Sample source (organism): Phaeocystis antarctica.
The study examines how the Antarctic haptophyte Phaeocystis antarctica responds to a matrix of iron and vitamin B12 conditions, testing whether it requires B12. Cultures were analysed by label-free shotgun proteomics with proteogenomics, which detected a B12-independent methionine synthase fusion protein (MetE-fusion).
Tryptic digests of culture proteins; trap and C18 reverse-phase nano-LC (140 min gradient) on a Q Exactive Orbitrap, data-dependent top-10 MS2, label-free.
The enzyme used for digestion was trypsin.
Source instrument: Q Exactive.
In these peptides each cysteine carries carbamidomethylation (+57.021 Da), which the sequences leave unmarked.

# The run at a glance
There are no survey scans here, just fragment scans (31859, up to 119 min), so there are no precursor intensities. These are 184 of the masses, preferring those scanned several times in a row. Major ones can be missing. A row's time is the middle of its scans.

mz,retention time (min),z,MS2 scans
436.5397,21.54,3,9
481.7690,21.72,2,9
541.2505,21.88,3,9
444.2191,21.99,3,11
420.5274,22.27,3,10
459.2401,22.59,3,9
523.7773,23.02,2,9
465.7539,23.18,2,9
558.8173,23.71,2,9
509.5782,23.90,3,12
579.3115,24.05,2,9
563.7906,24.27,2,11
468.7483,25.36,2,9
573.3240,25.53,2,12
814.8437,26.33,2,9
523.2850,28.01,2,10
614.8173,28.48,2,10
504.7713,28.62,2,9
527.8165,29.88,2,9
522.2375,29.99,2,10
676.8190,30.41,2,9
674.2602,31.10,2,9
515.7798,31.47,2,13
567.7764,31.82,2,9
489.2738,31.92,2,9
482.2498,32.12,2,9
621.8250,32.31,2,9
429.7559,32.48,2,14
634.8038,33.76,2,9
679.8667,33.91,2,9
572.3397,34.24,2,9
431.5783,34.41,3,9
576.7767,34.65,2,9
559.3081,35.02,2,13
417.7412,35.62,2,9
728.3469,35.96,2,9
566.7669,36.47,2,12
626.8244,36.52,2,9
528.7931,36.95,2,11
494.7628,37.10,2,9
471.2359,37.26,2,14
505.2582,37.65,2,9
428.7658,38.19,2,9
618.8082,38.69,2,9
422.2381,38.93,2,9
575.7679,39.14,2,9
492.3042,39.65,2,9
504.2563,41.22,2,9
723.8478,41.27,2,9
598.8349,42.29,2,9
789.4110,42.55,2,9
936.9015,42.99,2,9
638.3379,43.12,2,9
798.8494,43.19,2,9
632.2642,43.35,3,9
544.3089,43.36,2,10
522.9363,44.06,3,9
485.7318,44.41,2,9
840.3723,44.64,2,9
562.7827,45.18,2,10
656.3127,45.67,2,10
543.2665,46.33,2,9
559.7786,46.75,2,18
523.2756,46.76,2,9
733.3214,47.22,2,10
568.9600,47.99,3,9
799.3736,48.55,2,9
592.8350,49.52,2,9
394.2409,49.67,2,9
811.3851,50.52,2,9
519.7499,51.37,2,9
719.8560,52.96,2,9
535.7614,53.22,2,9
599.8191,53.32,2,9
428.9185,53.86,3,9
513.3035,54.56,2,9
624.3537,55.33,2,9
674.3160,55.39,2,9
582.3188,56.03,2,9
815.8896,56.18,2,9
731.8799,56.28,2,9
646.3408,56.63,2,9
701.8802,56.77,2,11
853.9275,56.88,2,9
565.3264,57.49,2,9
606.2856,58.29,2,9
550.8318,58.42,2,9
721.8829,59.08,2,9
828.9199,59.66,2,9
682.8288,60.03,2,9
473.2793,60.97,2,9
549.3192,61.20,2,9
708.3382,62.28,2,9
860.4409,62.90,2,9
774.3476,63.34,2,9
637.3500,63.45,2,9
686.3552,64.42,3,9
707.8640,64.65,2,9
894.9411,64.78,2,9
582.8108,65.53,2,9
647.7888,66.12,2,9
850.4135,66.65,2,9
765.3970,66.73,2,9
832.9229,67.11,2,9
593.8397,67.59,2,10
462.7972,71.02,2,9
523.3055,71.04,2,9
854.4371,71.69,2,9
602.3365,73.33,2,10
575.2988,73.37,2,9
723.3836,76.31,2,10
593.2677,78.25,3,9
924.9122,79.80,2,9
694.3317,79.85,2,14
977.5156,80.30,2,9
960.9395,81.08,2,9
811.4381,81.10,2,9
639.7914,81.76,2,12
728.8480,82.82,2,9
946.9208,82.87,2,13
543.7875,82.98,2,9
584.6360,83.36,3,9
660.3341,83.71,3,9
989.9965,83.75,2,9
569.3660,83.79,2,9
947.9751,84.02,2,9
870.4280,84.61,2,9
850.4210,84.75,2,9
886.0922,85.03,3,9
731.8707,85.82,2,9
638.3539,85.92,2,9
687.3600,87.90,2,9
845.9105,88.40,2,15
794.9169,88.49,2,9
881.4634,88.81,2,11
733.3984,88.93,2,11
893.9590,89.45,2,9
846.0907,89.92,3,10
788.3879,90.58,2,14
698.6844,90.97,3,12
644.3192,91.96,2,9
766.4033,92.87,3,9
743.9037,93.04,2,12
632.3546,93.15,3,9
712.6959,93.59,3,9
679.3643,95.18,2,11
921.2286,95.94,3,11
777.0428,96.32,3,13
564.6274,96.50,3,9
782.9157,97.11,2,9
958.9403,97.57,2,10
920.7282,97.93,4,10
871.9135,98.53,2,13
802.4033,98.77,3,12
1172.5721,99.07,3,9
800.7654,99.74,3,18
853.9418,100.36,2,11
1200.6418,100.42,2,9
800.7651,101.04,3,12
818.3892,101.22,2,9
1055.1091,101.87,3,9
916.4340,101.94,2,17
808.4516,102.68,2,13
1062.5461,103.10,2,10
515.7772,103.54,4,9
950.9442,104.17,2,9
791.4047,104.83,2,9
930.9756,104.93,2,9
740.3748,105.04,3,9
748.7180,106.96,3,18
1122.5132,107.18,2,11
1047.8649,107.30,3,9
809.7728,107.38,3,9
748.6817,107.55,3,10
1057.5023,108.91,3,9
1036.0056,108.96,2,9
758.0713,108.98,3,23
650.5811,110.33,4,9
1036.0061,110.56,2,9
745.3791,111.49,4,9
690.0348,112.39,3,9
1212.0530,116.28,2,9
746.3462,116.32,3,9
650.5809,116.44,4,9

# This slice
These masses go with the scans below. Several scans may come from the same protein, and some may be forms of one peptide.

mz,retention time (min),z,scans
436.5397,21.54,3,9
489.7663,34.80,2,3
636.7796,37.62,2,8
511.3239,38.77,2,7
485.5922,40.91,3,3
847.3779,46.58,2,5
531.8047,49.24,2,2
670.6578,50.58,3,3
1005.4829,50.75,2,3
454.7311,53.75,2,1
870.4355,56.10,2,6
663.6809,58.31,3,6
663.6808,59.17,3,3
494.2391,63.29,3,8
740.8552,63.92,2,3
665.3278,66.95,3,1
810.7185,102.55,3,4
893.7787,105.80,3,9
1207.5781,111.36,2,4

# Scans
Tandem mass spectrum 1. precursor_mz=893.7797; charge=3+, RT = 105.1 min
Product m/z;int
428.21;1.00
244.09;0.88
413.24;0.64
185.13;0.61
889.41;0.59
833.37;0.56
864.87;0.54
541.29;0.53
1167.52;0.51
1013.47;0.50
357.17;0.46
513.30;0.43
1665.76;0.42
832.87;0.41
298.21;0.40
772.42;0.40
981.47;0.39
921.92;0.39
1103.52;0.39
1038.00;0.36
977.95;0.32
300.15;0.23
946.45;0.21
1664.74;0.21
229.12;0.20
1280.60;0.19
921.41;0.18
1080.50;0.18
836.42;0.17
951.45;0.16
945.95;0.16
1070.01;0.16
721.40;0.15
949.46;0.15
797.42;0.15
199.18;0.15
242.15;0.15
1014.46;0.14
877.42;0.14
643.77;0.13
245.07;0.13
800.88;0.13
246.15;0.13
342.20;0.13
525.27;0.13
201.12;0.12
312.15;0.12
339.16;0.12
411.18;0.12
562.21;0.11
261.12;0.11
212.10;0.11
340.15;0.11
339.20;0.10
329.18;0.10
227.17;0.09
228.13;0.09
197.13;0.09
Fragment annotation:
| m/z | ion |
|---|---|
| 246.15 | y2 +AR |
| 721.40 | y6 |
| 836.42 | y7 +D |
| 951.45 | y8 +D |
| 1080.50 | y9 +E |
| 1167.52 | y10 +S |
| 1280.60 | y11 +L |
| 864.87 | y15²⁺ |
| 921.41 | y16²⁺ +L |
| 977.95 | y17²⁺ +I |
| 1013.47 | y18²⁺ +A |
| 1070.01 | y19²⁺ +I |
| 185.13 | b2 +AL |
| 428.21 | b4 +QD |
| 541.29 | b5 +I |
| 1664.74 | y15-CH4SO |
| 832.87 | y15-CH4SO²⁺ |
| 889.41 | y16-CH4SO²⁺ |
| 945.95 | y17-CH4SO²⁺ |
| 981.47 | y18-CH4SO²⁺ |
| 411.18 | b4-NH3 |
| 513.30 | a5 |
| 298.21 | internal IIA |
| 342.20 | internal DII |
| 357.17 | internal LQD |
| 413.24 | internal DIIA |
| 833.37 | y15-CH4SO²⁺ iso1 |
| 921.92 | y16²⁺ iso1 |
| 946.45 | y17-CH4SO²⁺ iso1 |
Leading candidate: ALQDIIAILGM(ox)DELSEDDKM(ox)TVAR (confidence 0.99)
Protein: ATP synthase subunit beta (PANT1444_LOCUS20575, A0A7S0I4T9)

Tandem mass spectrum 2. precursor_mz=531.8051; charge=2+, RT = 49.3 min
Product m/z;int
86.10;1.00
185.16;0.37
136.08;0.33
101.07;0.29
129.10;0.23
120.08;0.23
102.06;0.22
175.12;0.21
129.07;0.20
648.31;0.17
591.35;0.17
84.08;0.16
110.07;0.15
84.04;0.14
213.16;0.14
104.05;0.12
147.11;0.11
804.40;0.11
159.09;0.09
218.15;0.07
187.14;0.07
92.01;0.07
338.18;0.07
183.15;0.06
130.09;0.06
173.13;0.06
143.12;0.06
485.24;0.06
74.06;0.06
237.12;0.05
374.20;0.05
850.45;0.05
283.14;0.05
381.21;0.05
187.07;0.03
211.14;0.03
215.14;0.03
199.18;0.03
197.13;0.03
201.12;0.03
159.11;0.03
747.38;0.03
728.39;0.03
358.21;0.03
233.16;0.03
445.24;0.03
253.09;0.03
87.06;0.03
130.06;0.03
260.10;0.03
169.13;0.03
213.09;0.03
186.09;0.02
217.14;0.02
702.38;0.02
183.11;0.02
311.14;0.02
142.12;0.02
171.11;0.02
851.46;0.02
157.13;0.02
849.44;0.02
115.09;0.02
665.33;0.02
Fragment annotation:
| m/z | ion |
|---|---|
| 147.11 | y1 +K |
| 218.15 | y2 +A |
| 381.21 | y3 +Y |
| 591.35 | y5 +PL |
| 850.45 | y7 +MQ |
| 213.16 | b2 +VI |
| 129.10 | y1-H2O |
| 130.09 | y1-NH3 |
| 201.12 | y2-NH3 |
| 702.38 | y6-NH3 |
| 185.16 | a2 |
| 183.15 | internal PL-CO |
| 211.14 | internal PL |
| 260.10 | internal MQ |
| 374.20 | internal PLY |
| 445.24 | internal PLYA |
| 84.04 | imm Q-NH3 |
| 84.08 | imm K-NH3 |
| 86.10 | imm L/I |
| 101.07 | imm Q |
| 104.05 | imm M |
| 136.08 | imm Y |
Leading candidate: VIMQPLYAK (confidence 0.98)
Protein: Acetohydroxy-acid reductoisomerase (PANT1444_LOCUS11805, A0A7S0ERF5)

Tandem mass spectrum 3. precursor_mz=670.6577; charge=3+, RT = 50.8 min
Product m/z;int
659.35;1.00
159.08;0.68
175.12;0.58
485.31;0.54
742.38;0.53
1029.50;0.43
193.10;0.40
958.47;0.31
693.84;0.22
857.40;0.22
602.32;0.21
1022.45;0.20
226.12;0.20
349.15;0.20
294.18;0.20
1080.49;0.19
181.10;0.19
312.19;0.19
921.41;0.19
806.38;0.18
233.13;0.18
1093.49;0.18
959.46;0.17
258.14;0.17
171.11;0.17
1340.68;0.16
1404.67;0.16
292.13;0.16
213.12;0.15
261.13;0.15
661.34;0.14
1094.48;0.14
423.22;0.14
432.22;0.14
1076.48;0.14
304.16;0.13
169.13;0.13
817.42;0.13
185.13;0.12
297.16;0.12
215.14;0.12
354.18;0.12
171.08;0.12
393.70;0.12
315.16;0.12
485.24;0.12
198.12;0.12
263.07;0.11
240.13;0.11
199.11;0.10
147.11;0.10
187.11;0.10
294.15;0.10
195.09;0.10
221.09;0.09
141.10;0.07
Fragment annotation:
| m/z | ion |
|---|---|
| 175.12 | y1 +R |
| 304.16 | y2 +E |
| 432.22 | y3 +Q |
| 602.32 | y5 +GL |
| 659.35 | y6 +G |
| 806.38 | y7 +M(ox) |
| 921.41 | y8 +D |
| 1022.45 | y9 +T |
| 1093.49 | y10 +A |
| 1404.67 | y13 +PTL |
| 159.08 | b2 +SA |
| 258.14 | b3 +V |
| 315.16 | b4 +G |
| 742.38 | y7-CH4SO |
| 857.40 | y8-CH4SO |
| 1340.68 | y13-CH4SO |
| 693.84 | y13-H2O²⁺ |
| 240.13 | b3-H2O |
| 297.16 | b4-H2O |
| 294.18 | internal PTL-H2O |
| 312.19 | internal PTL |
| 349.15 | internal GYQ |
Leading candidate: SAVGYQPTLATDM(ox)GGLQER (confidence 0.99)
Protein: ATP synthase subunit beta (PANT1444_LOCUS20575, A0A7S0I4T9)

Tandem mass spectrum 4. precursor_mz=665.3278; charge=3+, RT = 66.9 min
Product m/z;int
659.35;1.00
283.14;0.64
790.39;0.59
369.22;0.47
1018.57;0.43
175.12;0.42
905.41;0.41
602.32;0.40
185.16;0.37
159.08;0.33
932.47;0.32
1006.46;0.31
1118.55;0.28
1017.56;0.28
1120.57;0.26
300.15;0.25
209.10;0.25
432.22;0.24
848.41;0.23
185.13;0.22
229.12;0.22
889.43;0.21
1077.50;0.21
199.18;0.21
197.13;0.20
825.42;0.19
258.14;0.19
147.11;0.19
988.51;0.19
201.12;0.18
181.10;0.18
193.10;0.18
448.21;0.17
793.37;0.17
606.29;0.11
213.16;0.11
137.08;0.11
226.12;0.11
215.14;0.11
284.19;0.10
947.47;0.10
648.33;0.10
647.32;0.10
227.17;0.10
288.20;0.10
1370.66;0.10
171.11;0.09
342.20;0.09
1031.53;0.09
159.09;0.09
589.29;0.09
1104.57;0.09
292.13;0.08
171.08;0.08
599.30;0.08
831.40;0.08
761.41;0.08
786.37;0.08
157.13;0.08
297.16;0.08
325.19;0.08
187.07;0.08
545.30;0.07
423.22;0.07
Compared with scan 3, the neutral mass is about 15.99 Da lighter. The peaks in common include that scan's b2, b3, y1, y3, y5 and y6. Shifted by that mass: scan 3's y7 to 790.39, y8 to 905.41, y9 to 1006.46, y10 to 1077.50.
Fragment annotation:
| m/z | ion |
|---|---|
| 175.12 | y1 +R |
| 432.22 | y3 +QE |
| 545.30 | y4 +L |
| 602.32 | y5 +G |
| 659.35 | y6 +G |
| 790.39 | y7 +M |
| 905.41 | y8 +D |
| 1006.46 | y9 +T |
| 1077.50 | y10 +A |
| 159.08 | b2 +SA |
| 258.14 | b3 +V |
| 606.29 | b6 +GYQ |
| 988.51 | b10 |
| 1370.66 | y13-H2O |
| 831.40 | y15-H2O²⁺ |
| 297.16 | b4-H2O |
| 786.37 | b8-H2O |
| 448.21 | internal VGYQ |
| 599.30 | internal PTLATD |
Leading candidate: SAVGYQPTLATDMGGLQER (confidence 0.99)
Protein: ATP synthase subunit beta (PANT1444_LOCUS20575, A0A7S0I4T9)

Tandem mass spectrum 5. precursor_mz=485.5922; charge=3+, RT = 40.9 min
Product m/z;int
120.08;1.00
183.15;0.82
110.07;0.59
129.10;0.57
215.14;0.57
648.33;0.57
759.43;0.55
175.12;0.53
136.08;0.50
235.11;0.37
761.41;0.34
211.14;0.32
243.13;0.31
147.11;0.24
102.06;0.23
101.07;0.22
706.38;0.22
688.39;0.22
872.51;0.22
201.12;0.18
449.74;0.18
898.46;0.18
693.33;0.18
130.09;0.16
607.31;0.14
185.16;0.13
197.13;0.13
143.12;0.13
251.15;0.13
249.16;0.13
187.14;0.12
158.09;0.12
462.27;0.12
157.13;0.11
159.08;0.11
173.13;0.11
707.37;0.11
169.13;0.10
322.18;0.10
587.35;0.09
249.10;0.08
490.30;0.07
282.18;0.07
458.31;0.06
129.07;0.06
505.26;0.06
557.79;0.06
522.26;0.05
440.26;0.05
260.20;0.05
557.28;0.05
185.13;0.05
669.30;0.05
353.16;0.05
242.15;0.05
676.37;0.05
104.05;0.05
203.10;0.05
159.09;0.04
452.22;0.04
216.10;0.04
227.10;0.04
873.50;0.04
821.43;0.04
Fragment annotation:
| m/z | ion |
|---|---|
| 175.12 | y1 +R |
| 462.27 | y4 +STV |
| 648.33 | y6 +GE |
| 761.41 | y7 +L |
| 898.46 | y8 +H |
| 449.74 | y8²⁺ |
| 557.28 | y10²⁺ +SQ |
| 243.13 | b2 +LE |
| 158.09 | y1-NH3 |
| 505.26 | y9-NH3²⁺ |
| 215.14 | a2 |
| 353.16 | internal SQH |
| 101.07 | imm Q |
| 102.06 | imm E |
| 110.07 | imm H |
| 557.79 | y10²⁺ iso1 |
Leading candidate: LEVSQHLGESTVR (confidence 0.99)
Protein: ATP synthase subunit beta (PANT1444_LOCUS20575, A0A7S0I4T9)

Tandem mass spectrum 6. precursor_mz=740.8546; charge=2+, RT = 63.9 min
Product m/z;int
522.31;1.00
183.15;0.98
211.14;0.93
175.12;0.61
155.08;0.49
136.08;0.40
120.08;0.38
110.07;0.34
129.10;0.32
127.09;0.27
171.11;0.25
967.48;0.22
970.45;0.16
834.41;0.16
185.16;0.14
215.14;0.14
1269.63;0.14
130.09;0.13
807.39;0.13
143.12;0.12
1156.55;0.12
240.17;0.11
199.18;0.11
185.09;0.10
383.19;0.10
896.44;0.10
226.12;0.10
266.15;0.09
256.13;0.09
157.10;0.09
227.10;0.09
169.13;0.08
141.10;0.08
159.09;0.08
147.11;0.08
Fragment annotation:
| m/z | ion |
|---|---|
| 175.12 | y1 +R |
| 522.31 | y4 +PIH |
| 896.44 | y7 +QMD |
| 967.48 | y8 +A |
| 155.08 | b2 +GP |
| 383.19 | b4 +ID |
| 127.09 | a2 |
| 240.17 | a3 |
| 110.07 | imm H |
Leading candidate: GPIDMAQMDPIHR (confidence 0.99)
Protein: ATP synthase subunit beta (PANT1444_LOCUS20575, A0A7S0I4T9)

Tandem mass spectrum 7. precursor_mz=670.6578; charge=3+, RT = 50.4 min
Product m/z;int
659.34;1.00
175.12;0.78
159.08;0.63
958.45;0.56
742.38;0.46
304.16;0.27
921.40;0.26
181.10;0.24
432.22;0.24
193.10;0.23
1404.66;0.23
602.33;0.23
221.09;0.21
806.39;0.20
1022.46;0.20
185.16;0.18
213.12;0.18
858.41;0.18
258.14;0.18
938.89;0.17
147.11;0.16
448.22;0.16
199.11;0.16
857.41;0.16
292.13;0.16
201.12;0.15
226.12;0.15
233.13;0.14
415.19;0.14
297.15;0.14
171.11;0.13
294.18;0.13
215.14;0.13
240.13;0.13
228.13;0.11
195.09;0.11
The same precursor as scan 3 and at about the same time. Shared peaks include scan 3's y2, y3, y5, y6, y7, y8, y9 and y13.
Fragment annotation:
| m/z | ion |
|---|---|
| 175.12 | y1 +R |
| 304.16 | y2 +E |
| 432.22 | y3 +Q |
| 602.33 | y5 +GL |
| 659.34 | y6 +G |
| 806.39 | y7 +M(ox) |
| 921.40 | y8 +D |
| 1022.46 | y9 +T |
| 1404.66 | y13 |
| 159.08 | b2 +SA |
| 258.14 | b3 +V |
| 415.19 | y3-NH3 |
| 742.38 | y7-CH4SO |
| 857.41 | y8-CH4SO |
| 240.13 | b3-H2O |
| 297.15 | b4-H2O |
| 171.11 | internal AV |
| 181.10 | internal PT-H2O |
| 193.10 | internal GY-CO |
| 199.11 | internal PT |
| 215.14 | internal TL |
| 221.09 | internal GY |
| 226.12 | internal QP |
| 228.13 | internal AVG |
| 292.13 | internal YQ |
| 448.22 | internal VGYQ |
| 858.41 | y8-CH4SO iso1 |
Leading candidate: SAVGYQPTLATDM(ox)GGLQER (confidence 0.99)
Protein: ATP synthase subunit beta (PANT1444_LOCUS20575, A0A7S0I4T9)

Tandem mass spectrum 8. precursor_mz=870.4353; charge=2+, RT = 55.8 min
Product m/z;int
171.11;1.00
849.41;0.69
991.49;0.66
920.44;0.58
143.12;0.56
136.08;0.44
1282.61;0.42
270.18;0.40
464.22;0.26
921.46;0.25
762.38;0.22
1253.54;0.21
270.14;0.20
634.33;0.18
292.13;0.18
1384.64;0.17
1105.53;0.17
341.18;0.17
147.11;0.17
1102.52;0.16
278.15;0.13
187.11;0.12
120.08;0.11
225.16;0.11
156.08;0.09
Fragment annotation:
| m/z | ion |
|---|---|
| 147.11 | y1 +K |
| 278.15 | y2 +M |
| 464.22 | y4 +DA |
| 634.33 | y6 +GL |
| 762.38 | y8 +GA |
| 849.41 | y9 +S |
| 920.44 | y10 +A |
| 991.49 | y11 +A |
| 1282.61 | y13 +YQ |
| 171.11 | b2 +AV |
| 270.18 | b3 +V |
| 1102.52 | y12-NH3 |
| 143.12 | a2 |
| 187.11 | internal VS |
| 292.13 | internal YQ |
| 136.08 | imm Y |
Leading candidate: AVVSTYQAASGAGLDAMK (confidence 0.99)
Protein: Semialdehyde dehydrogenase NAD-binding domain-containing protein (PANT1444_LOCUS19411, A0A7S0I1P1)

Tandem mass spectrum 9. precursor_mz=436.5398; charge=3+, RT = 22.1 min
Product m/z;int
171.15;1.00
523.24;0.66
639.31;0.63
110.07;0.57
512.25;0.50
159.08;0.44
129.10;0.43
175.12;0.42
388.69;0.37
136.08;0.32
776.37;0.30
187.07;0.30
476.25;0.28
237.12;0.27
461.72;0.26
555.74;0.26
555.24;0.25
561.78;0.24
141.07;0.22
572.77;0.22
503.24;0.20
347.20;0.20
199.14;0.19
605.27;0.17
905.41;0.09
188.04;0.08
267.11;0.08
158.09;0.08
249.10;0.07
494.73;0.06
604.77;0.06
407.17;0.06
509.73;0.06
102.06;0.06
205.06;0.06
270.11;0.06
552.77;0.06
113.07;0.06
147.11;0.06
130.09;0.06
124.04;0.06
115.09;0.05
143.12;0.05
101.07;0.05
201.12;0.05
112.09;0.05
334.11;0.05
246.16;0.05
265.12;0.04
Fragment annotation:
| m/z | ion |
|---|---|
| 175.12 | y1 +R |
| 246.16 | y2 +A |
| 347.20 | y3 +T |
| 476.25 | y4 +E |
| 639.31 | y5 +Y |
| 776.37 | y6 +H |
| 388.69 | y6²⁺ |
| 905.41 | y7 +E |
| 555.24 | y9²⁺ +GM(ox) |
| 604.77 | y10²⁺ +V |
| 199.14 | b2 +VV |
| 158.09 | y1-NH3 |
| 523.24 | y9-CH4SO²⁺ |
| 572.77 | y10-CH4SO²⁺ |
| 171.15 | a2 |
| 205.06 | internal GM(ox) |
| 249.10 | internal EH-H2O |
| 267.11 | internal EH |
| 334.11 | internal GM(ox)E |
| 102.06 | imm E |
| 110.07 | imm H |
| 112.09 | imm R-NH3 |
| 136.08 | imm Y |
| 555.74 | y9²⁺ iso1 |
Leading candidate: VVGM(ox)EHYETAR (confidence 0.99)
Protein: ATP synthase subunit beta (PANT1444_LOCUS20575, A0A7S0I4T9)

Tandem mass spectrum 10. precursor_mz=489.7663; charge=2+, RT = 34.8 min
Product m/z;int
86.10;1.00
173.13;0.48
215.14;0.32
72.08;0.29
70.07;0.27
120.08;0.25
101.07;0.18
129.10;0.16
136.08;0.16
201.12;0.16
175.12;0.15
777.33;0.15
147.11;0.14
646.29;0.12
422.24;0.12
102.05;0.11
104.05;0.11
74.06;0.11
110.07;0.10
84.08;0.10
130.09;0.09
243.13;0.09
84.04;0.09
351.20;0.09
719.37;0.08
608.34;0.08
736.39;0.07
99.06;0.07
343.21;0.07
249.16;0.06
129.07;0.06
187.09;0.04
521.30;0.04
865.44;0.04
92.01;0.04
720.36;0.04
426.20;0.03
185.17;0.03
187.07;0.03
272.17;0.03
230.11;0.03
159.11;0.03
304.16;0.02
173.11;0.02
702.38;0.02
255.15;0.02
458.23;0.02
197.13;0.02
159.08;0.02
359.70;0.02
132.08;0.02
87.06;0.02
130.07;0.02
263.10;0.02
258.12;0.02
Fragment annotation:
| m/z | ion |
|---|---|
| 147.11 | y1 +K |
| 351.20 | y3 +GF |
| 422.24 | y4 +A |
| 521.30 | y5 +V |
| 608.34 | y6 +S |
| 736.39 | y7 +Q |
| 865.44 | y8 +E |
| 243.13 | b2 +LE |
| 458.23 | b4 +QS |
| 129.10 | y1-H2O |
| 130.09 | y1-NH3 |
| 719.37 | y7-NH3 |
| 359.70 | y7-H2O²⁺ |
| 215.14 | a2 |
| 129.07 | internal AG |
| 72.08 | imm V |
| 84.04 | imm E-H2O |
| 84.08 | imm K-NH3 |
| 86.10 | imm L/I |
| 101.07 | imm Q |
| 102.05 | imm E |
| 120.08 | imm F |
Leading candidate: LEQSVAGFK (confidence 0.99)
Protein: ATP synthase subunit beta (PANT1444_LOCUS20575, A0A7S0I4T9)

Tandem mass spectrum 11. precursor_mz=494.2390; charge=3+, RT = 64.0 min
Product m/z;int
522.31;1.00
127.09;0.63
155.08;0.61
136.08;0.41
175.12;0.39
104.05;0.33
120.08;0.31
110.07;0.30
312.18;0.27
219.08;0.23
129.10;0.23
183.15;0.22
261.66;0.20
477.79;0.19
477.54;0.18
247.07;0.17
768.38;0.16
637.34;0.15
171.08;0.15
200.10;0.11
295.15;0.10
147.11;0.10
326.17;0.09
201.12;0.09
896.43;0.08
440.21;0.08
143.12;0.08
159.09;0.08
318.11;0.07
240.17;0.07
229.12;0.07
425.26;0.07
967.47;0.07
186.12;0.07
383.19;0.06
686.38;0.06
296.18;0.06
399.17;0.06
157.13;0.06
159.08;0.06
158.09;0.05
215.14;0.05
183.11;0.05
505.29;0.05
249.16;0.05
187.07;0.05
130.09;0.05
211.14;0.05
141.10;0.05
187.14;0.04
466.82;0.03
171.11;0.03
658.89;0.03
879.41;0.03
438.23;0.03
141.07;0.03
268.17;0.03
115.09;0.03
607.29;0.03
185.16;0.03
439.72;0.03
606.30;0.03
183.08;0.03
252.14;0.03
The same neutral mass as scan 6, at another charge and at about the same time. Shared peaks include scan 6's b2, b4, y1, y4, y7 and y8.
Fragment annotation:
| m/z | ion |
|---|---|
| 175.12 | y1 +R |
| 312.18 | y2 +H |
| 425.26 | y3 +I |
| 522.31 | y4 +P |
| 261.66 | y4²⁺ |
| 637.34 | y5 +D |
| 768.38 | y6 +M |
| 896.43 | y7 +Q |
| 967.47 | y8 +A |
| 155.08 | b2 +GP |
| 268.17 | b3 +I |
| 383.19 | b4 +D |
| 158.09 | y1-NH3 |
| 295.15 | y2-NH3 |
| 505.29 | y4-NH3 |
| 879.41 | y7-NH3 |
| 439.72 | y7-H2O²⁺ |
| 440.21 | y7-NH3²⁺ |
| 127.09 | a2 |
| 240.17 | a3 |
| 183.15 | internal PI-CO |
| 200.10 | internal AQ |
| 201.12 | internal ID-CO |
| 211.14 | internal PI |
| 219.08 | internal DM-CO |
| 229.12 | internal ID |
| 247.07 | internal DM |
| 318.11 | internal DMA |
| 326.17 | internal PID |
| 104.05 | imm M |
| 110.07 | imm H |
Leading candidate: GPIDMAQMDPIHR (confidence 0.99)
Protein: ATP synthase subunit beta (PANT1444_LOCUS20575, A0A7S0I4T9)

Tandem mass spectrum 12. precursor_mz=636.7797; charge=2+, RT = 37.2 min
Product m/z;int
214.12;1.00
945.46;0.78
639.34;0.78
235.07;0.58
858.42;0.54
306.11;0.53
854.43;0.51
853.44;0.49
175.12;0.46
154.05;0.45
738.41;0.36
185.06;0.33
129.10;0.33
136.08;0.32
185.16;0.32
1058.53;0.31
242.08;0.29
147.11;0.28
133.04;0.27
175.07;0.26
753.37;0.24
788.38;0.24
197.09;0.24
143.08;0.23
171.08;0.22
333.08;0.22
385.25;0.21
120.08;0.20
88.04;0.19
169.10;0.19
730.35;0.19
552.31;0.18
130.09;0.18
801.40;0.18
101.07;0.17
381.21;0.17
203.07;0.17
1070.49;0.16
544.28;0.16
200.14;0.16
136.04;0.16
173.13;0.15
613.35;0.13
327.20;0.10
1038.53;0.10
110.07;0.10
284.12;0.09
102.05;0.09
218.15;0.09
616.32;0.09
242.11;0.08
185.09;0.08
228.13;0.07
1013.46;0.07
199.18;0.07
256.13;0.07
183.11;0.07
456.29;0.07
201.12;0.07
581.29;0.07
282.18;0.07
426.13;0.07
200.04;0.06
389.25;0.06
Fragment annotation:
| m/z | ion |
|---|---|
| 175.12 | y1 +R |
| 389.25 | y3 +TL |
| 552.31 | y4 +Y |
| 639.34 | y5 +S |
| 738.41 | y6 +V |
| 853.44 | y7 +D |
| 1013.46 | y8 +C |
| 1070.49 | y9 +G |
| 203.07 | b2 +DS |
| 185.06 | b2-H2O |
| 242.08 | b3-H2O |
| 88.04 | a1 |
| 175.07 | a2 |
| 333.08 | internal GCD |
| 133.04 | imm C(cam) |
| 136.08 | imm Y |
Leading candidate: DSGCDVSYTLR (confidence 0.99)
Protein: Acetohydroxy-acid reductoisomerase (PANT1444_LOCUS11805, A0A7S0ERF5)

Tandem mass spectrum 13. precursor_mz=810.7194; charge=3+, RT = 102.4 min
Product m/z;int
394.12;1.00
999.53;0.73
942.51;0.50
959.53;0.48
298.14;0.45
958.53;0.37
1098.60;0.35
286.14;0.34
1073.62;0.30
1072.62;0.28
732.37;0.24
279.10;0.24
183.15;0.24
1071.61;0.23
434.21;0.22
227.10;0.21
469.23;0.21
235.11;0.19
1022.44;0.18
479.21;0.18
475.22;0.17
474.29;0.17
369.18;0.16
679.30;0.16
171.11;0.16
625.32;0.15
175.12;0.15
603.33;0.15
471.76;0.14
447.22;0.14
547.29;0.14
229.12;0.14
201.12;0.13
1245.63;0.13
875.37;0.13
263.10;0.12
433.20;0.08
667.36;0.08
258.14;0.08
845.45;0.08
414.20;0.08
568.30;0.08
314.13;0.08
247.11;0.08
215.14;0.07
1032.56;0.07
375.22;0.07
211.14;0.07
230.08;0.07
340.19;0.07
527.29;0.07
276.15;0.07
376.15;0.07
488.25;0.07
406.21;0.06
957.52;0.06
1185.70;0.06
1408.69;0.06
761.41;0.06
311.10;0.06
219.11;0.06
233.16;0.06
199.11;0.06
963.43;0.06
Fragment annotation:
| m/z | ion |
|---|---|
| 276.15 | y2 +EK |
| 375.22 | y3 +V |
| 474.29 | y4 +V |
| 603.33 | y5 +E |
| 732.37 | y6 +E |
| 845.45 | y7 +I |
| 942.51 | y8 +P |
| 471.76 | y8²⁺ |
| 999.53 | y9 +G |
| 1098.60 | y10 +V |
| 1245.63 | y11 +M(ox) |
| 1408.69 | y12 +Y |
| 279.10 | b2 +YD |
| 394.12 | b3 +D |
| 875.37 | b8 |
| 1022.44 | b9 +F |
| 258.14 | y2-H2O |
| 298.14 | internal PEA |
| 340.19 | internal LPE |
| 369.18 | internal PEAA |
| 469.23 | internal PIEE |
| 667.36 | internal PIEEVV |
| 679.30 | internal PEAAFY |
Leading candidate: YDDLPEAAFYM(ox)VGPIEEVVEK (confidence 0.99)
Protein: ATP synthase subunit beta (PANT1444_LOCUS20575, A0A7S0I4T9)

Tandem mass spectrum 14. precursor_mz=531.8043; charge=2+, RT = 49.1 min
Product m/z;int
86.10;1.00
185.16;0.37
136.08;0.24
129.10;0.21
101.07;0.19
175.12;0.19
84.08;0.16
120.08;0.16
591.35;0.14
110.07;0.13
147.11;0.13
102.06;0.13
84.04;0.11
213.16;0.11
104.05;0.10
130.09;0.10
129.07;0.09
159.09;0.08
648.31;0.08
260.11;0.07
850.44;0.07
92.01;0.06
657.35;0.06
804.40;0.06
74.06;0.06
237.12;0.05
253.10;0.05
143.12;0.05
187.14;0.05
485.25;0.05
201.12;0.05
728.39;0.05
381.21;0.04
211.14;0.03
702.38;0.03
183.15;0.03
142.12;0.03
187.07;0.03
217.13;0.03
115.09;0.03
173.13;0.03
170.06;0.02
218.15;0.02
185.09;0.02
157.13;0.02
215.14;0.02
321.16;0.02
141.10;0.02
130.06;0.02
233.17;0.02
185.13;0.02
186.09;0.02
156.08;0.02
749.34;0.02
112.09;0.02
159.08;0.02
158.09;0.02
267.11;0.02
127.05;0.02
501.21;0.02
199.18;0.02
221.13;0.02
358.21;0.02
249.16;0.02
The same precursor as scan 2 and at about the same time. Shared peaks include scan 2's b2, y1, y2, y3, y5 and y7.
Fragment annotation:
| m/z | ion |
|---|---|
| 147.11 | y1 +K |
| 218.15 | y2 +A |
| 381.21 | y3 +Y |
| 591.35 | y5 +PL |
| 850.44 | y7 +MQ |
| 213.16 | b2 +VI |
| 129.10 | y1-H2O |
| 130.09 | y1-NH3 |
| 201.12 | y2-NH3 |
| 702.38 | y6-NH3 |
| 185.16 | a2 |
| 183.15 | internal PL-CO |
| 211.14 | internal PL |
| 260.11 | internal MQ |
| 84.04 | imm Q-NH3 |
| 84.08 | imm K-NH3 |
| 86.10 | imm L/I |
| 101.07 | imm Q |
| 104.05 | imm M |
| 136.08 | imm Y |
Leading candidate: VIMQPLYAK (confidence 0.98)
Protein: Acetohydroxy-acid reductoisomerase (PANT1444_LOCUS11805, A0A7S0ERF5)

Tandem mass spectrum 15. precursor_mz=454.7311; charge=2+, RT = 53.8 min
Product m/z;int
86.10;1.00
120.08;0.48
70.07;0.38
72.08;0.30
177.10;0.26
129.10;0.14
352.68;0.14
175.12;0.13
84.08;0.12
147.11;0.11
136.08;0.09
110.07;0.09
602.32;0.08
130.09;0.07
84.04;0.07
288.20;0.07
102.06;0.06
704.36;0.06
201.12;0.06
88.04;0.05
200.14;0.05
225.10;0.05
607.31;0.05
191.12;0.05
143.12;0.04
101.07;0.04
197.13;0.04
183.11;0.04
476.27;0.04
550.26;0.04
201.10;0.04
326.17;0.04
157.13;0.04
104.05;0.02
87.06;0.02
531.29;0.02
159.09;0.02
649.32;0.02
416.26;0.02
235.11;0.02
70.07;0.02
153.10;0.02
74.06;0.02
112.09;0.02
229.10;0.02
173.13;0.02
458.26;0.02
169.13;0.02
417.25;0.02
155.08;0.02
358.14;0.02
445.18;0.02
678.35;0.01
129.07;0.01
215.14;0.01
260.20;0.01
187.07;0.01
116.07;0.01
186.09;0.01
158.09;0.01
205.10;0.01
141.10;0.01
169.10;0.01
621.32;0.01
Fragment annotation:
| m/z | ion |
|---|---|
| 147.11 | y1 +K |
| 260.20 | y2 +L |
| 476.27 | y4 +ES |
| 607.31 | y5 +M |
| 704.36 | y6 +P |
| 352.68 | y6²⁺ |
| 205.10 | b2 +GF |
| 129.10 | y1-H2O |
| 130.09 | y1-NH3 |
| 458.26 | y4-H2O |
| 177.10 | a2 |
| 173.13 | internal SL-CO |
| 183.11 | internal SL-H2O |
| 201.10 | internal PM-CO |
| 201.12 | internal SL |
| 229.10 | internal PM |
| 358.14 | internal PME |
| 445.18 | internal PMES |
| 70.07 | imm P |
| 84.04 | imm E-H2O |
| 84.08 | imm K-NH3 |
| 86.10 | imm L/I |
| 102.06 | imm E |
| 104.05 | imm M |
| 120.08 | imm F |
Leading candidate: GFPMESLK (confidence 0.98)
Protein: Semialdehyde dehydrogenase NAD-binding domain-containing protein (PANT1444_LOCUS19411, A0A7S0I1P1)

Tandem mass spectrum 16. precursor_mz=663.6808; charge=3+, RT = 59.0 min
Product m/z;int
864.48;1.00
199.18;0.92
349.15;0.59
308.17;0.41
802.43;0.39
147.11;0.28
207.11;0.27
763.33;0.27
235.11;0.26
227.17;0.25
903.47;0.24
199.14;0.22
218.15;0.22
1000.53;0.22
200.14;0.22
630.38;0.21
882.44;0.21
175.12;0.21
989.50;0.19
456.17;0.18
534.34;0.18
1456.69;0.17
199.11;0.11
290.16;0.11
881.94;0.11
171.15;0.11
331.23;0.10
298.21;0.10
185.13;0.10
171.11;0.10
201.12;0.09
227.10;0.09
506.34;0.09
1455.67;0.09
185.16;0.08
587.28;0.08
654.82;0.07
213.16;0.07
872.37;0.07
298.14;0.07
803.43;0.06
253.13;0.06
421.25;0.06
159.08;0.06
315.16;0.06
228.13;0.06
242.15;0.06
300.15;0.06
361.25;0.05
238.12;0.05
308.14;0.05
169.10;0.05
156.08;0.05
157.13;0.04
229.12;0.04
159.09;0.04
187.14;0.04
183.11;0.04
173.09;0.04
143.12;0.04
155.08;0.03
Fragment annotation:
| m/z | ion |
|---|---|
| 147.11 | y1 +K |
| 218.15 | y2 +A |
| 331.23 | y3 +I |
| 630.38 | y6 +GLE |
| 802.43 | y8 +GD |
| 903.47 | y9 +T |
| 1000.53 | y10 +P |
| 1455.67 | y14 |
| 881.94 | y17²⁺ +AVH |
| 227.17 | b2 +LI |
| 298.21 | b3 +A |
| 534.34 | b5 +VH |
| 989.50 | b9 |
| 200.14 | y2-H2O |
| 201.12 | y2-NH3 |
| 199.18 | a2 |
| 506.34 | a5 |
| 300.15 | internal GLE |
| 308.17 | internal AVH |
| 421.25 | internal IAVH |
| 456.17 | internal PEND |
| 882.44 | y17²⁺ iso1 |
Leading candidate: LIAVHPENDPTGDGLEIAK (confidence 0.99)
Protein: Acetohydroxy-acid reductoisomerase (PANT1444_LOCUS11805, A0A7S0ERF5)

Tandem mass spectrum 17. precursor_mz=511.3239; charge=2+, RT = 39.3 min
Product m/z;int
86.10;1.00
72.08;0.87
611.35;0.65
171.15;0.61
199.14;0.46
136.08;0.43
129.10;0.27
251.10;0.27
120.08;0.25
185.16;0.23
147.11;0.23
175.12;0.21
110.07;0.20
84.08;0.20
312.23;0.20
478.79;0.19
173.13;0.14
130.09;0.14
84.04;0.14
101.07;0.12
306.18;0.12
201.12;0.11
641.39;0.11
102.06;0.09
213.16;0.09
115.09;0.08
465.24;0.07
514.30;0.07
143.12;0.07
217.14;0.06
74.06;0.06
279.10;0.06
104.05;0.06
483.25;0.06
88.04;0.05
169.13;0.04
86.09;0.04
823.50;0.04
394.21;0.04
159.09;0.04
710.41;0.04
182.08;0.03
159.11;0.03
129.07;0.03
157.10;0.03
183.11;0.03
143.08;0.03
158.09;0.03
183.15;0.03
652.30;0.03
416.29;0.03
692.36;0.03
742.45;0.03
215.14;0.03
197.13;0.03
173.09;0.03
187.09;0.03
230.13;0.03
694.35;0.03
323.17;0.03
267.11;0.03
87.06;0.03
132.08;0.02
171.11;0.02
Fragment annotation:
| m/z | ion |
|---|---|
| 147.11 | y1 +K |
| 514.30 | y5 |
| 611.35 | y6 +P |
| 306.18 | y6²⁺ |
| 710.41 | y7 +V |
| 823.50 | y8 +L |
| 199.14 | b2 +VV |
| 312.23 | b3 +L |
| 129.10 | y1-H2O |
| 130.09 | y1-NH3 |
| 201.12 | y2-NH3 |
| 171.15 | a2 |
| 115.09 | internal AA-CO |
| 143.08 | internal AA |
| 169.13 | internal VP-CO |
| 185.16 | internal VL-CO |
| 197.13 | internal VP |
| 213.16 | internal VL |
| 323.17 | internal PPQ |
| 394.21 | internal PPQA |
| 72.08 | imm V |
| 84.04 | imm Q-NH3 |
| 84.08 | imm K-NH3 |
| 86.10 | imm L/I |
| 101.07 | imm Q |
Leading candidate: VVLVPPQAAK (confidence 0.99)
Protein: Uncharacterized protein (PANT1444_LOCUS16949, A0A7S0F3U2)

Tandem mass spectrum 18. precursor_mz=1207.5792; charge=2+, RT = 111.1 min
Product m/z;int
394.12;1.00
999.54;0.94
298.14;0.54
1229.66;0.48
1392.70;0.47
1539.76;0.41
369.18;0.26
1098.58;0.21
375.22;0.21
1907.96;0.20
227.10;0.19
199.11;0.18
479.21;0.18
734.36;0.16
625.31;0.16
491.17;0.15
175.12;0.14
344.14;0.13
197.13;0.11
Relative to scan 13, this peptide measures about 15.99 Da lighter. The peaks in common include that scan's b3, y3, y9 and y10. Shifted by that mass: that scan's y11 to 1229.66, y12 to 1392.70.
Fragment annotation:
| m/z | ion |
|---|---|
| 375.22 | y3 +VEK |
| 999.54 | y9 |
| 1098.58 | y10 +V |
| 1229.66 | y11 +M |
| 1392.70 | y12 +Y |
| 1539.76 | y13 +F |
| 1907.96 | y17 |
| 394.12 | b3 +YDD |
| 199.11 | internal PE-CO |
| 227.10 | internal PE |
| 298.14 | internal PEA |
| 344.14 | internal DDL |
| 369.18 | internal PEAA |
Leading candidate: YDDLPEAAFYMVGPIEEVVEK (confidence 0.90)
Protein: ATP synthase subunit beta (PANT1444_LOCUS20575, A0A7S0I4T9)

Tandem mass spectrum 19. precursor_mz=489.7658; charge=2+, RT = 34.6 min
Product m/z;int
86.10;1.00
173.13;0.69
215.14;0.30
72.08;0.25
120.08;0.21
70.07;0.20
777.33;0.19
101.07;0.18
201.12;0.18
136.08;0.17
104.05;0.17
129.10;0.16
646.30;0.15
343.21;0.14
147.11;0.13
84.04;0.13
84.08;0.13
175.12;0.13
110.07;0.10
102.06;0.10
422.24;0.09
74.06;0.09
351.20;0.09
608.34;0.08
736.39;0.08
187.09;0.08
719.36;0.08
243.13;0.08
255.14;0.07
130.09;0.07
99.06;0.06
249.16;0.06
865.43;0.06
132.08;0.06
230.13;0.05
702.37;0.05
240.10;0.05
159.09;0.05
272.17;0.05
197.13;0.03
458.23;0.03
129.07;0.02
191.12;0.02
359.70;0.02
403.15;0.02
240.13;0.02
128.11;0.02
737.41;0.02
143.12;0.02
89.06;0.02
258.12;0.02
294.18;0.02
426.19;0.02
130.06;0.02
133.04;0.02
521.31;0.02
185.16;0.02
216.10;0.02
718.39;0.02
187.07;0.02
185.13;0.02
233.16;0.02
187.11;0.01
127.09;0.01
Same precursor as scan 10 and at about the same time. Shared peaks include scan 10's b2, y1, y3, y4, y5, y6, y7 and y8.
Fragment annotation:
| m/z | ion |
|---|---|
| 147.11 | y1 +K |
| 294.18 | y2 +F |
| 351.20 | y3 +G |
| 422.24 | y4 +A |
| 521.31 | y5 +V |
| 608.34 | y6 +S |
| 736.39 | y7 +Q |
| 865.43 | y8 +E |
| 243.13 | b2 +LE |
| 129.10 | y1-H2O |
| 130.09 | y1-NH3 |
| 718.39 | y7-H2O |
| 719.36 | y7-NH3 |
| 359.70 | y7-H2O²⁺ |
| 215.14 | a2 |
| 72.08 | imm V |
| 84.04 | imm E-H2O |
| 84.08 | imm K-NH3 |
| 86.10 | imm L/I |
| 101.07 | imm Q |
| 102.06 | imm E |
| 120.08 | imm F |
Leading candidate: LEQSVAGFK (confidence 0.99)
Protein: ATP synthase subunit beta (PANT1444_LOCUS20575, A0A7S0I4T9)

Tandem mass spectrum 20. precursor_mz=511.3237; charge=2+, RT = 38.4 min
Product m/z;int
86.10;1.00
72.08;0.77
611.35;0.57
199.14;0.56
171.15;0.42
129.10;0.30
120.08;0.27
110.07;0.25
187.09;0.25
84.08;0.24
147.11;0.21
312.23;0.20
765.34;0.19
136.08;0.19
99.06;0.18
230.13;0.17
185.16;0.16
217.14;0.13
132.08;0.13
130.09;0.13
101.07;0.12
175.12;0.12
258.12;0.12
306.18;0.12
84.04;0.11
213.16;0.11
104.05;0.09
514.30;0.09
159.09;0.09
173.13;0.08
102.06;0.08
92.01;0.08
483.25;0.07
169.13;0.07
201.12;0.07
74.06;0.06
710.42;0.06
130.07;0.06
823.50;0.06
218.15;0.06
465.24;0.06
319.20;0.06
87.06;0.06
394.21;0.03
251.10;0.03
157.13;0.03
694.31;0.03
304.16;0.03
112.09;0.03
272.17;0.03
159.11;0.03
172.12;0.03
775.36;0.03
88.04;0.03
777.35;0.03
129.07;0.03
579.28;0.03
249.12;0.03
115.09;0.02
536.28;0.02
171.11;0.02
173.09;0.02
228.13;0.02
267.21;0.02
The same precursor as scan 17. The peaks in common include scan 17's b2, b3, y1, y5, y6, y6²⁺, y7 and y8.
Fragment annotation:
| m/z | ion |
|---|---|
| 147.11 | y1 +K |
| 218.15 | y2 +A |
| 514.30 | y5 +PQA |
| 611.35 | y6 +P |
| 306.18 | y6²⁺ |
| 710.42 | y7 +V |
| 823.50 | y8 +L |
| 199.14 | b2 +VV |
| 312.23 | b3 +L |
| 129.10 | y1-H2O |
| 130.09 | y1-NH3 |
| 201.12 | y2-NH3 |
| 171.15 | a2 |
| 185.16 | internal VL-CO |
| 213.16 | internal VL |
| 394.21 | internal PPQA |
| 465.24 | internal PPQAA |
| 72.08 | imm V |
| 84.04 | imm Q-NH3 |
| 84.08 | imm K-NH3 |
| 86.10 | imm L/I |
| 101.07 | imm Q |
Leading candidate: VVLVPPQAAK (confidence 0.99)
Protein: Uncharacterized protein (PANT1444_LOCUS16949, A0A7S0F3U2)

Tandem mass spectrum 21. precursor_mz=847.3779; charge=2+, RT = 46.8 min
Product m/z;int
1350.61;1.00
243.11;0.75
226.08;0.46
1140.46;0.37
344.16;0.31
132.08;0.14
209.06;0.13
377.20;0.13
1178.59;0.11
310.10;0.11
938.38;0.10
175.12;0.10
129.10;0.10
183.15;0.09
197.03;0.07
Fragment annotation:
| m/z | ion |
|---|---|
| 175.12 | y1 +R |
| 377.20 | y3 +MA |
| 938.38 | y8 |
| 1140.46 | y10 +TT |
| 1350.61 | y12 +PI |
| 243.11 | b2 +NQ |
| 344.16 | b3 +T |
| 226.08 | b2-NH3 |
Leading candidate: NQTPITTEEGMDMAR (confidence 0.90)
Protein: Uncharacterized protein (PANT1444_LOCUS16949, A0A7S0F3U2)

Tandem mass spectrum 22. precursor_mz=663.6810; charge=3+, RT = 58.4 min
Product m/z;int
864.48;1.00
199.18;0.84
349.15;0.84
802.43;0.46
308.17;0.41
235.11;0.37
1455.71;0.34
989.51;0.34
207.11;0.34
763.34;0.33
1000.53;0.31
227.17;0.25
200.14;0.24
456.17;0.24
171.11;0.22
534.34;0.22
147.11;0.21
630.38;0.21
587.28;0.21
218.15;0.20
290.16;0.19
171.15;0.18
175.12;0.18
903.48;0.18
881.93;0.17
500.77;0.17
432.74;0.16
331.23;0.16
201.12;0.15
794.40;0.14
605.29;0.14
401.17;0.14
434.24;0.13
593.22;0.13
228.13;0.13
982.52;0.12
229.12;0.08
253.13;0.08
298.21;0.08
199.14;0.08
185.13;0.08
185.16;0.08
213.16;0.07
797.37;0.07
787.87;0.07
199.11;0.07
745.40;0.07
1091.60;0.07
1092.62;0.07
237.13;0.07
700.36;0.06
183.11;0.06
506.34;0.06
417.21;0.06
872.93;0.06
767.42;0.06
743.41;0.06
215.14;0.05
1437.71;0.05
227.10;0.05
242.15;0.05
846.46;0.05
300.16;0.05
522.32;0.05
Same precursor as scan 16. Recurring here: scan 16's y1, y2, y3, y6, y8, y9, y10 and y17²⁺.
Fragment annotation:
| m/z | ion |
|---|---|
| 147.11 | y1 +K |
| 218.15 | y2 +A |
| 331.23 | y3 +I |
| 630.38 | y6 +GLE |
| 745.40 | y7 +D |
| 802.43 | y8 +G |
| 903.48 | y9 +T |
| 1000.53 | y10 +P |
| 500.77 | y10²⁺ |
| 881.93 | y17²⁺ |
| 227.17 | b2 +LI |
| 298.21 | b3 +A |
| 534.34 | b5 +VH |
| 989.51 | b9 |
| 200.14 | y2-H2O |
| 201.12 | y2-NH3 |
| 982.52 | y10-H2O |
| 787.87 | y15-H2O²⁺ |
| 872.93 | y17-H2O²⁺ |
| 199.18 | a2 |
| 506.34 | a5 |
| 300.16 | internal GLE |
| 308.17 | internal AVH |
| 456.17 | internal PEND |
Leading candidate: LIAVHPENDPTGDGLEIAK (confidence 0.99)
Protein: Acetohydroxy-acid reductoisomerase (PANT1444_LOCUS11805, A0A7S0ERF5)

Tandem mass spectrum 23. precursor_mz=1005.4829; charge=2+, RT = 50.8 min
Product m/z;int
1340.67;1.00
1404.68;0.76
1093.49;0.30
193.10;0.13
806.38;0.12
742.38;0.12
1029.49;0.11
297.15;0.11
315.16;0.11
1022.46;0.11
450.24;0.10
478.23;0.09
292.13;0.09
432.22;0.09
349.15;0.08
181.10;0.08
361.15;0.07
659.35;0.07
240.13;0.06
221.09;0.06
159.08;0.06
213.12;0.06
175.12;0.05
The same neutral mass as scan 3, in a different charge state and at about the same time. The peaks in common include scan 3's b4, y1, y3, y6, y7, y9, y10 and y13.
Fragment annotation:
| m/z | ion |
|---|---|
| 175.12 | y1 +R |
| 432.22 | y3 +QE |
| 659.35 | y6 +GGL |
| 806.38 | y7 +M(ox) |
| 1022.46 | y9 +TD |
| 1093.49 | y10 +A |
| 1404.68 | y13 +PTL |
| 159.08 | b2 +SA |
| 315.16 | b4 +VG |
| 478.23 | b5 +Y |
| 742.38 | y7-CH4SO |
| 1029.49 | y10-CH4SO |
| 1340.67 | y13-CH4SO |
| 240.13 | b3-H2O |
| 297.15 | b4-H2O |
| 450.24 | a5 |
| 193.10 | internal GY-CO |
| 221.09 | internal GY |
| 292.13 | internal YQ |
Leading candidate: SAVGYQPTLATDM(ox)GGLQER (confidence 0.99)
Protein: ATP synthase subunit beta (PANT1444_LOCUS20575, A0A7S0I4T9)

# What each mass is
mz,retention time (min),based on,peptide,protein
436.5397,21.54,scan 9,VVGM(ox)EHYETAR,ATP synthase subunit beta (A0A7S0I4T9)
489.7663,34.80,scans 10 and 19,LEQSVAGFK,ATP synthase subunit beta (A0A7S0I4T9)
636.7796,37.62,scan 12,DSGCDVSYTLR,Acetohydroxy-acid reductoisomerase (A0A7S0ERF5)
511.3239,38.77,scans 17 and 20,VVLVPPQAAK,Uncharacterized protein (A0A7S0F3U2)
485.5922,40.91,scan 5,LEVSQHLGESTVR,ATP synthase subunit beta (A0A7S0I4T9)
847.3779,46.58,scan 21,NQTPITTEEGMDMAR,Uncharacterized protein (A0A7S0F3U2)
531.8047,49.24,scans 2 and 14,VIMQPLYAK,Acetohydroxy-acid reductoisomerase (A0A7S0ERF5)
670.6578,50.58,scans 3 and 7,SAVGYQPTLATDM(ox)GGLQER,ATP synthase subunit beta (A0A7S0I4T9)
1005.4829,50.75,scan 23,SAVGYQPTLATDM(ox)GGLQER,ATP synthase subunit beta (A0A7S0I4T9)
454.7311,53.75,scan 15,GFPMESLK,Semialdehyde dehydrogenase NAD-binding domain-containing protein (A0A7S0I1P1)
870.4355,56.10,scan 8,AVVSTYQAASGAGLDAMK,Semialdehyde dehydrogenase NAD-binding domain-containing protein (A0A7S0I1P1)
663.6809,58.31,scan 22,LIAVHPENDPTGDGLEIAK,Acetohydroxy-acid reductoisomerase (A0A7S0ERF5)
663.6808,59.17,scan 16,LIAVHPENDPTGDGLEIAK,Acetohydroxy-acid reductoisomerase (A0A7S0ERF5)
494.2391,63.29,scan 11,GPIDMAQMDPIHR,ATP synthase subunit beta (A0A7S0I4T9)
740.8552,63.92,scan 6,GPIDMAQMDPIHR,ATP synthase subunit beta (A0A7S0I4T9)
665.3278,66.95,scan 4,SAVGYQPTLATDMGGLQER,ATP synthase subunit beta (A0A7S0I4T9)
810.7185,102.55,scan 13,YDDLPEAAFYM(ox)VGPIEEVVEK,ATP synthase subunit beta (A0A7S0I4T9)
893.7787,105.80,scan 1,ALQDIIAILGM(ox)DELSEDDKM(ox)TVAR,ATP synthase subunit beta (A0A7S0I4T9)
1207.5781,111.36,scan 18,YDDLPEAAFYMVGPIEEVVEK,ATP synthase subunit beta (A0A7S0I4T9)

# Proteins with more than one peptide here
- Scans 1, 3, 4, 5, 6, 7, 9, 10, 11, 13, 18, 19 and 23: 7 peptides of ATP synthase subunit beta (PANT1444_LOCUS20575, A0A7S0I4T9). These scans cover residues 65-77, 124-136, 294-312, 379-389, 400-423, 451-459 and 466-486 of its 499 residues.
- Scans 2, 12, 14, 16 and 22: 3 peptides of Acetohydroxy-acid reductoisomerase (PANT1444_LOCUS11805, A0A7S0ERF5). These scans cover residues 60-70, 176-194 and 296-304 of its 496 residues.
- Scans 8 and 15: 2 peptides of Semialdehyde dehydrogenase NAD-binding domain-containing protein (PANT1444_LOCUS19411, A0A7S0I1P1). These scans cover residues 31-38 and 154-171 of its 236 residues.
- Scans 17, 20 and 21: 2 peptides of Uncharacterized protein (PANT1444_LOCUS16949, A0A7S0F3U2). These scans cover residues 136-150 and 178-187 of its 196 residues.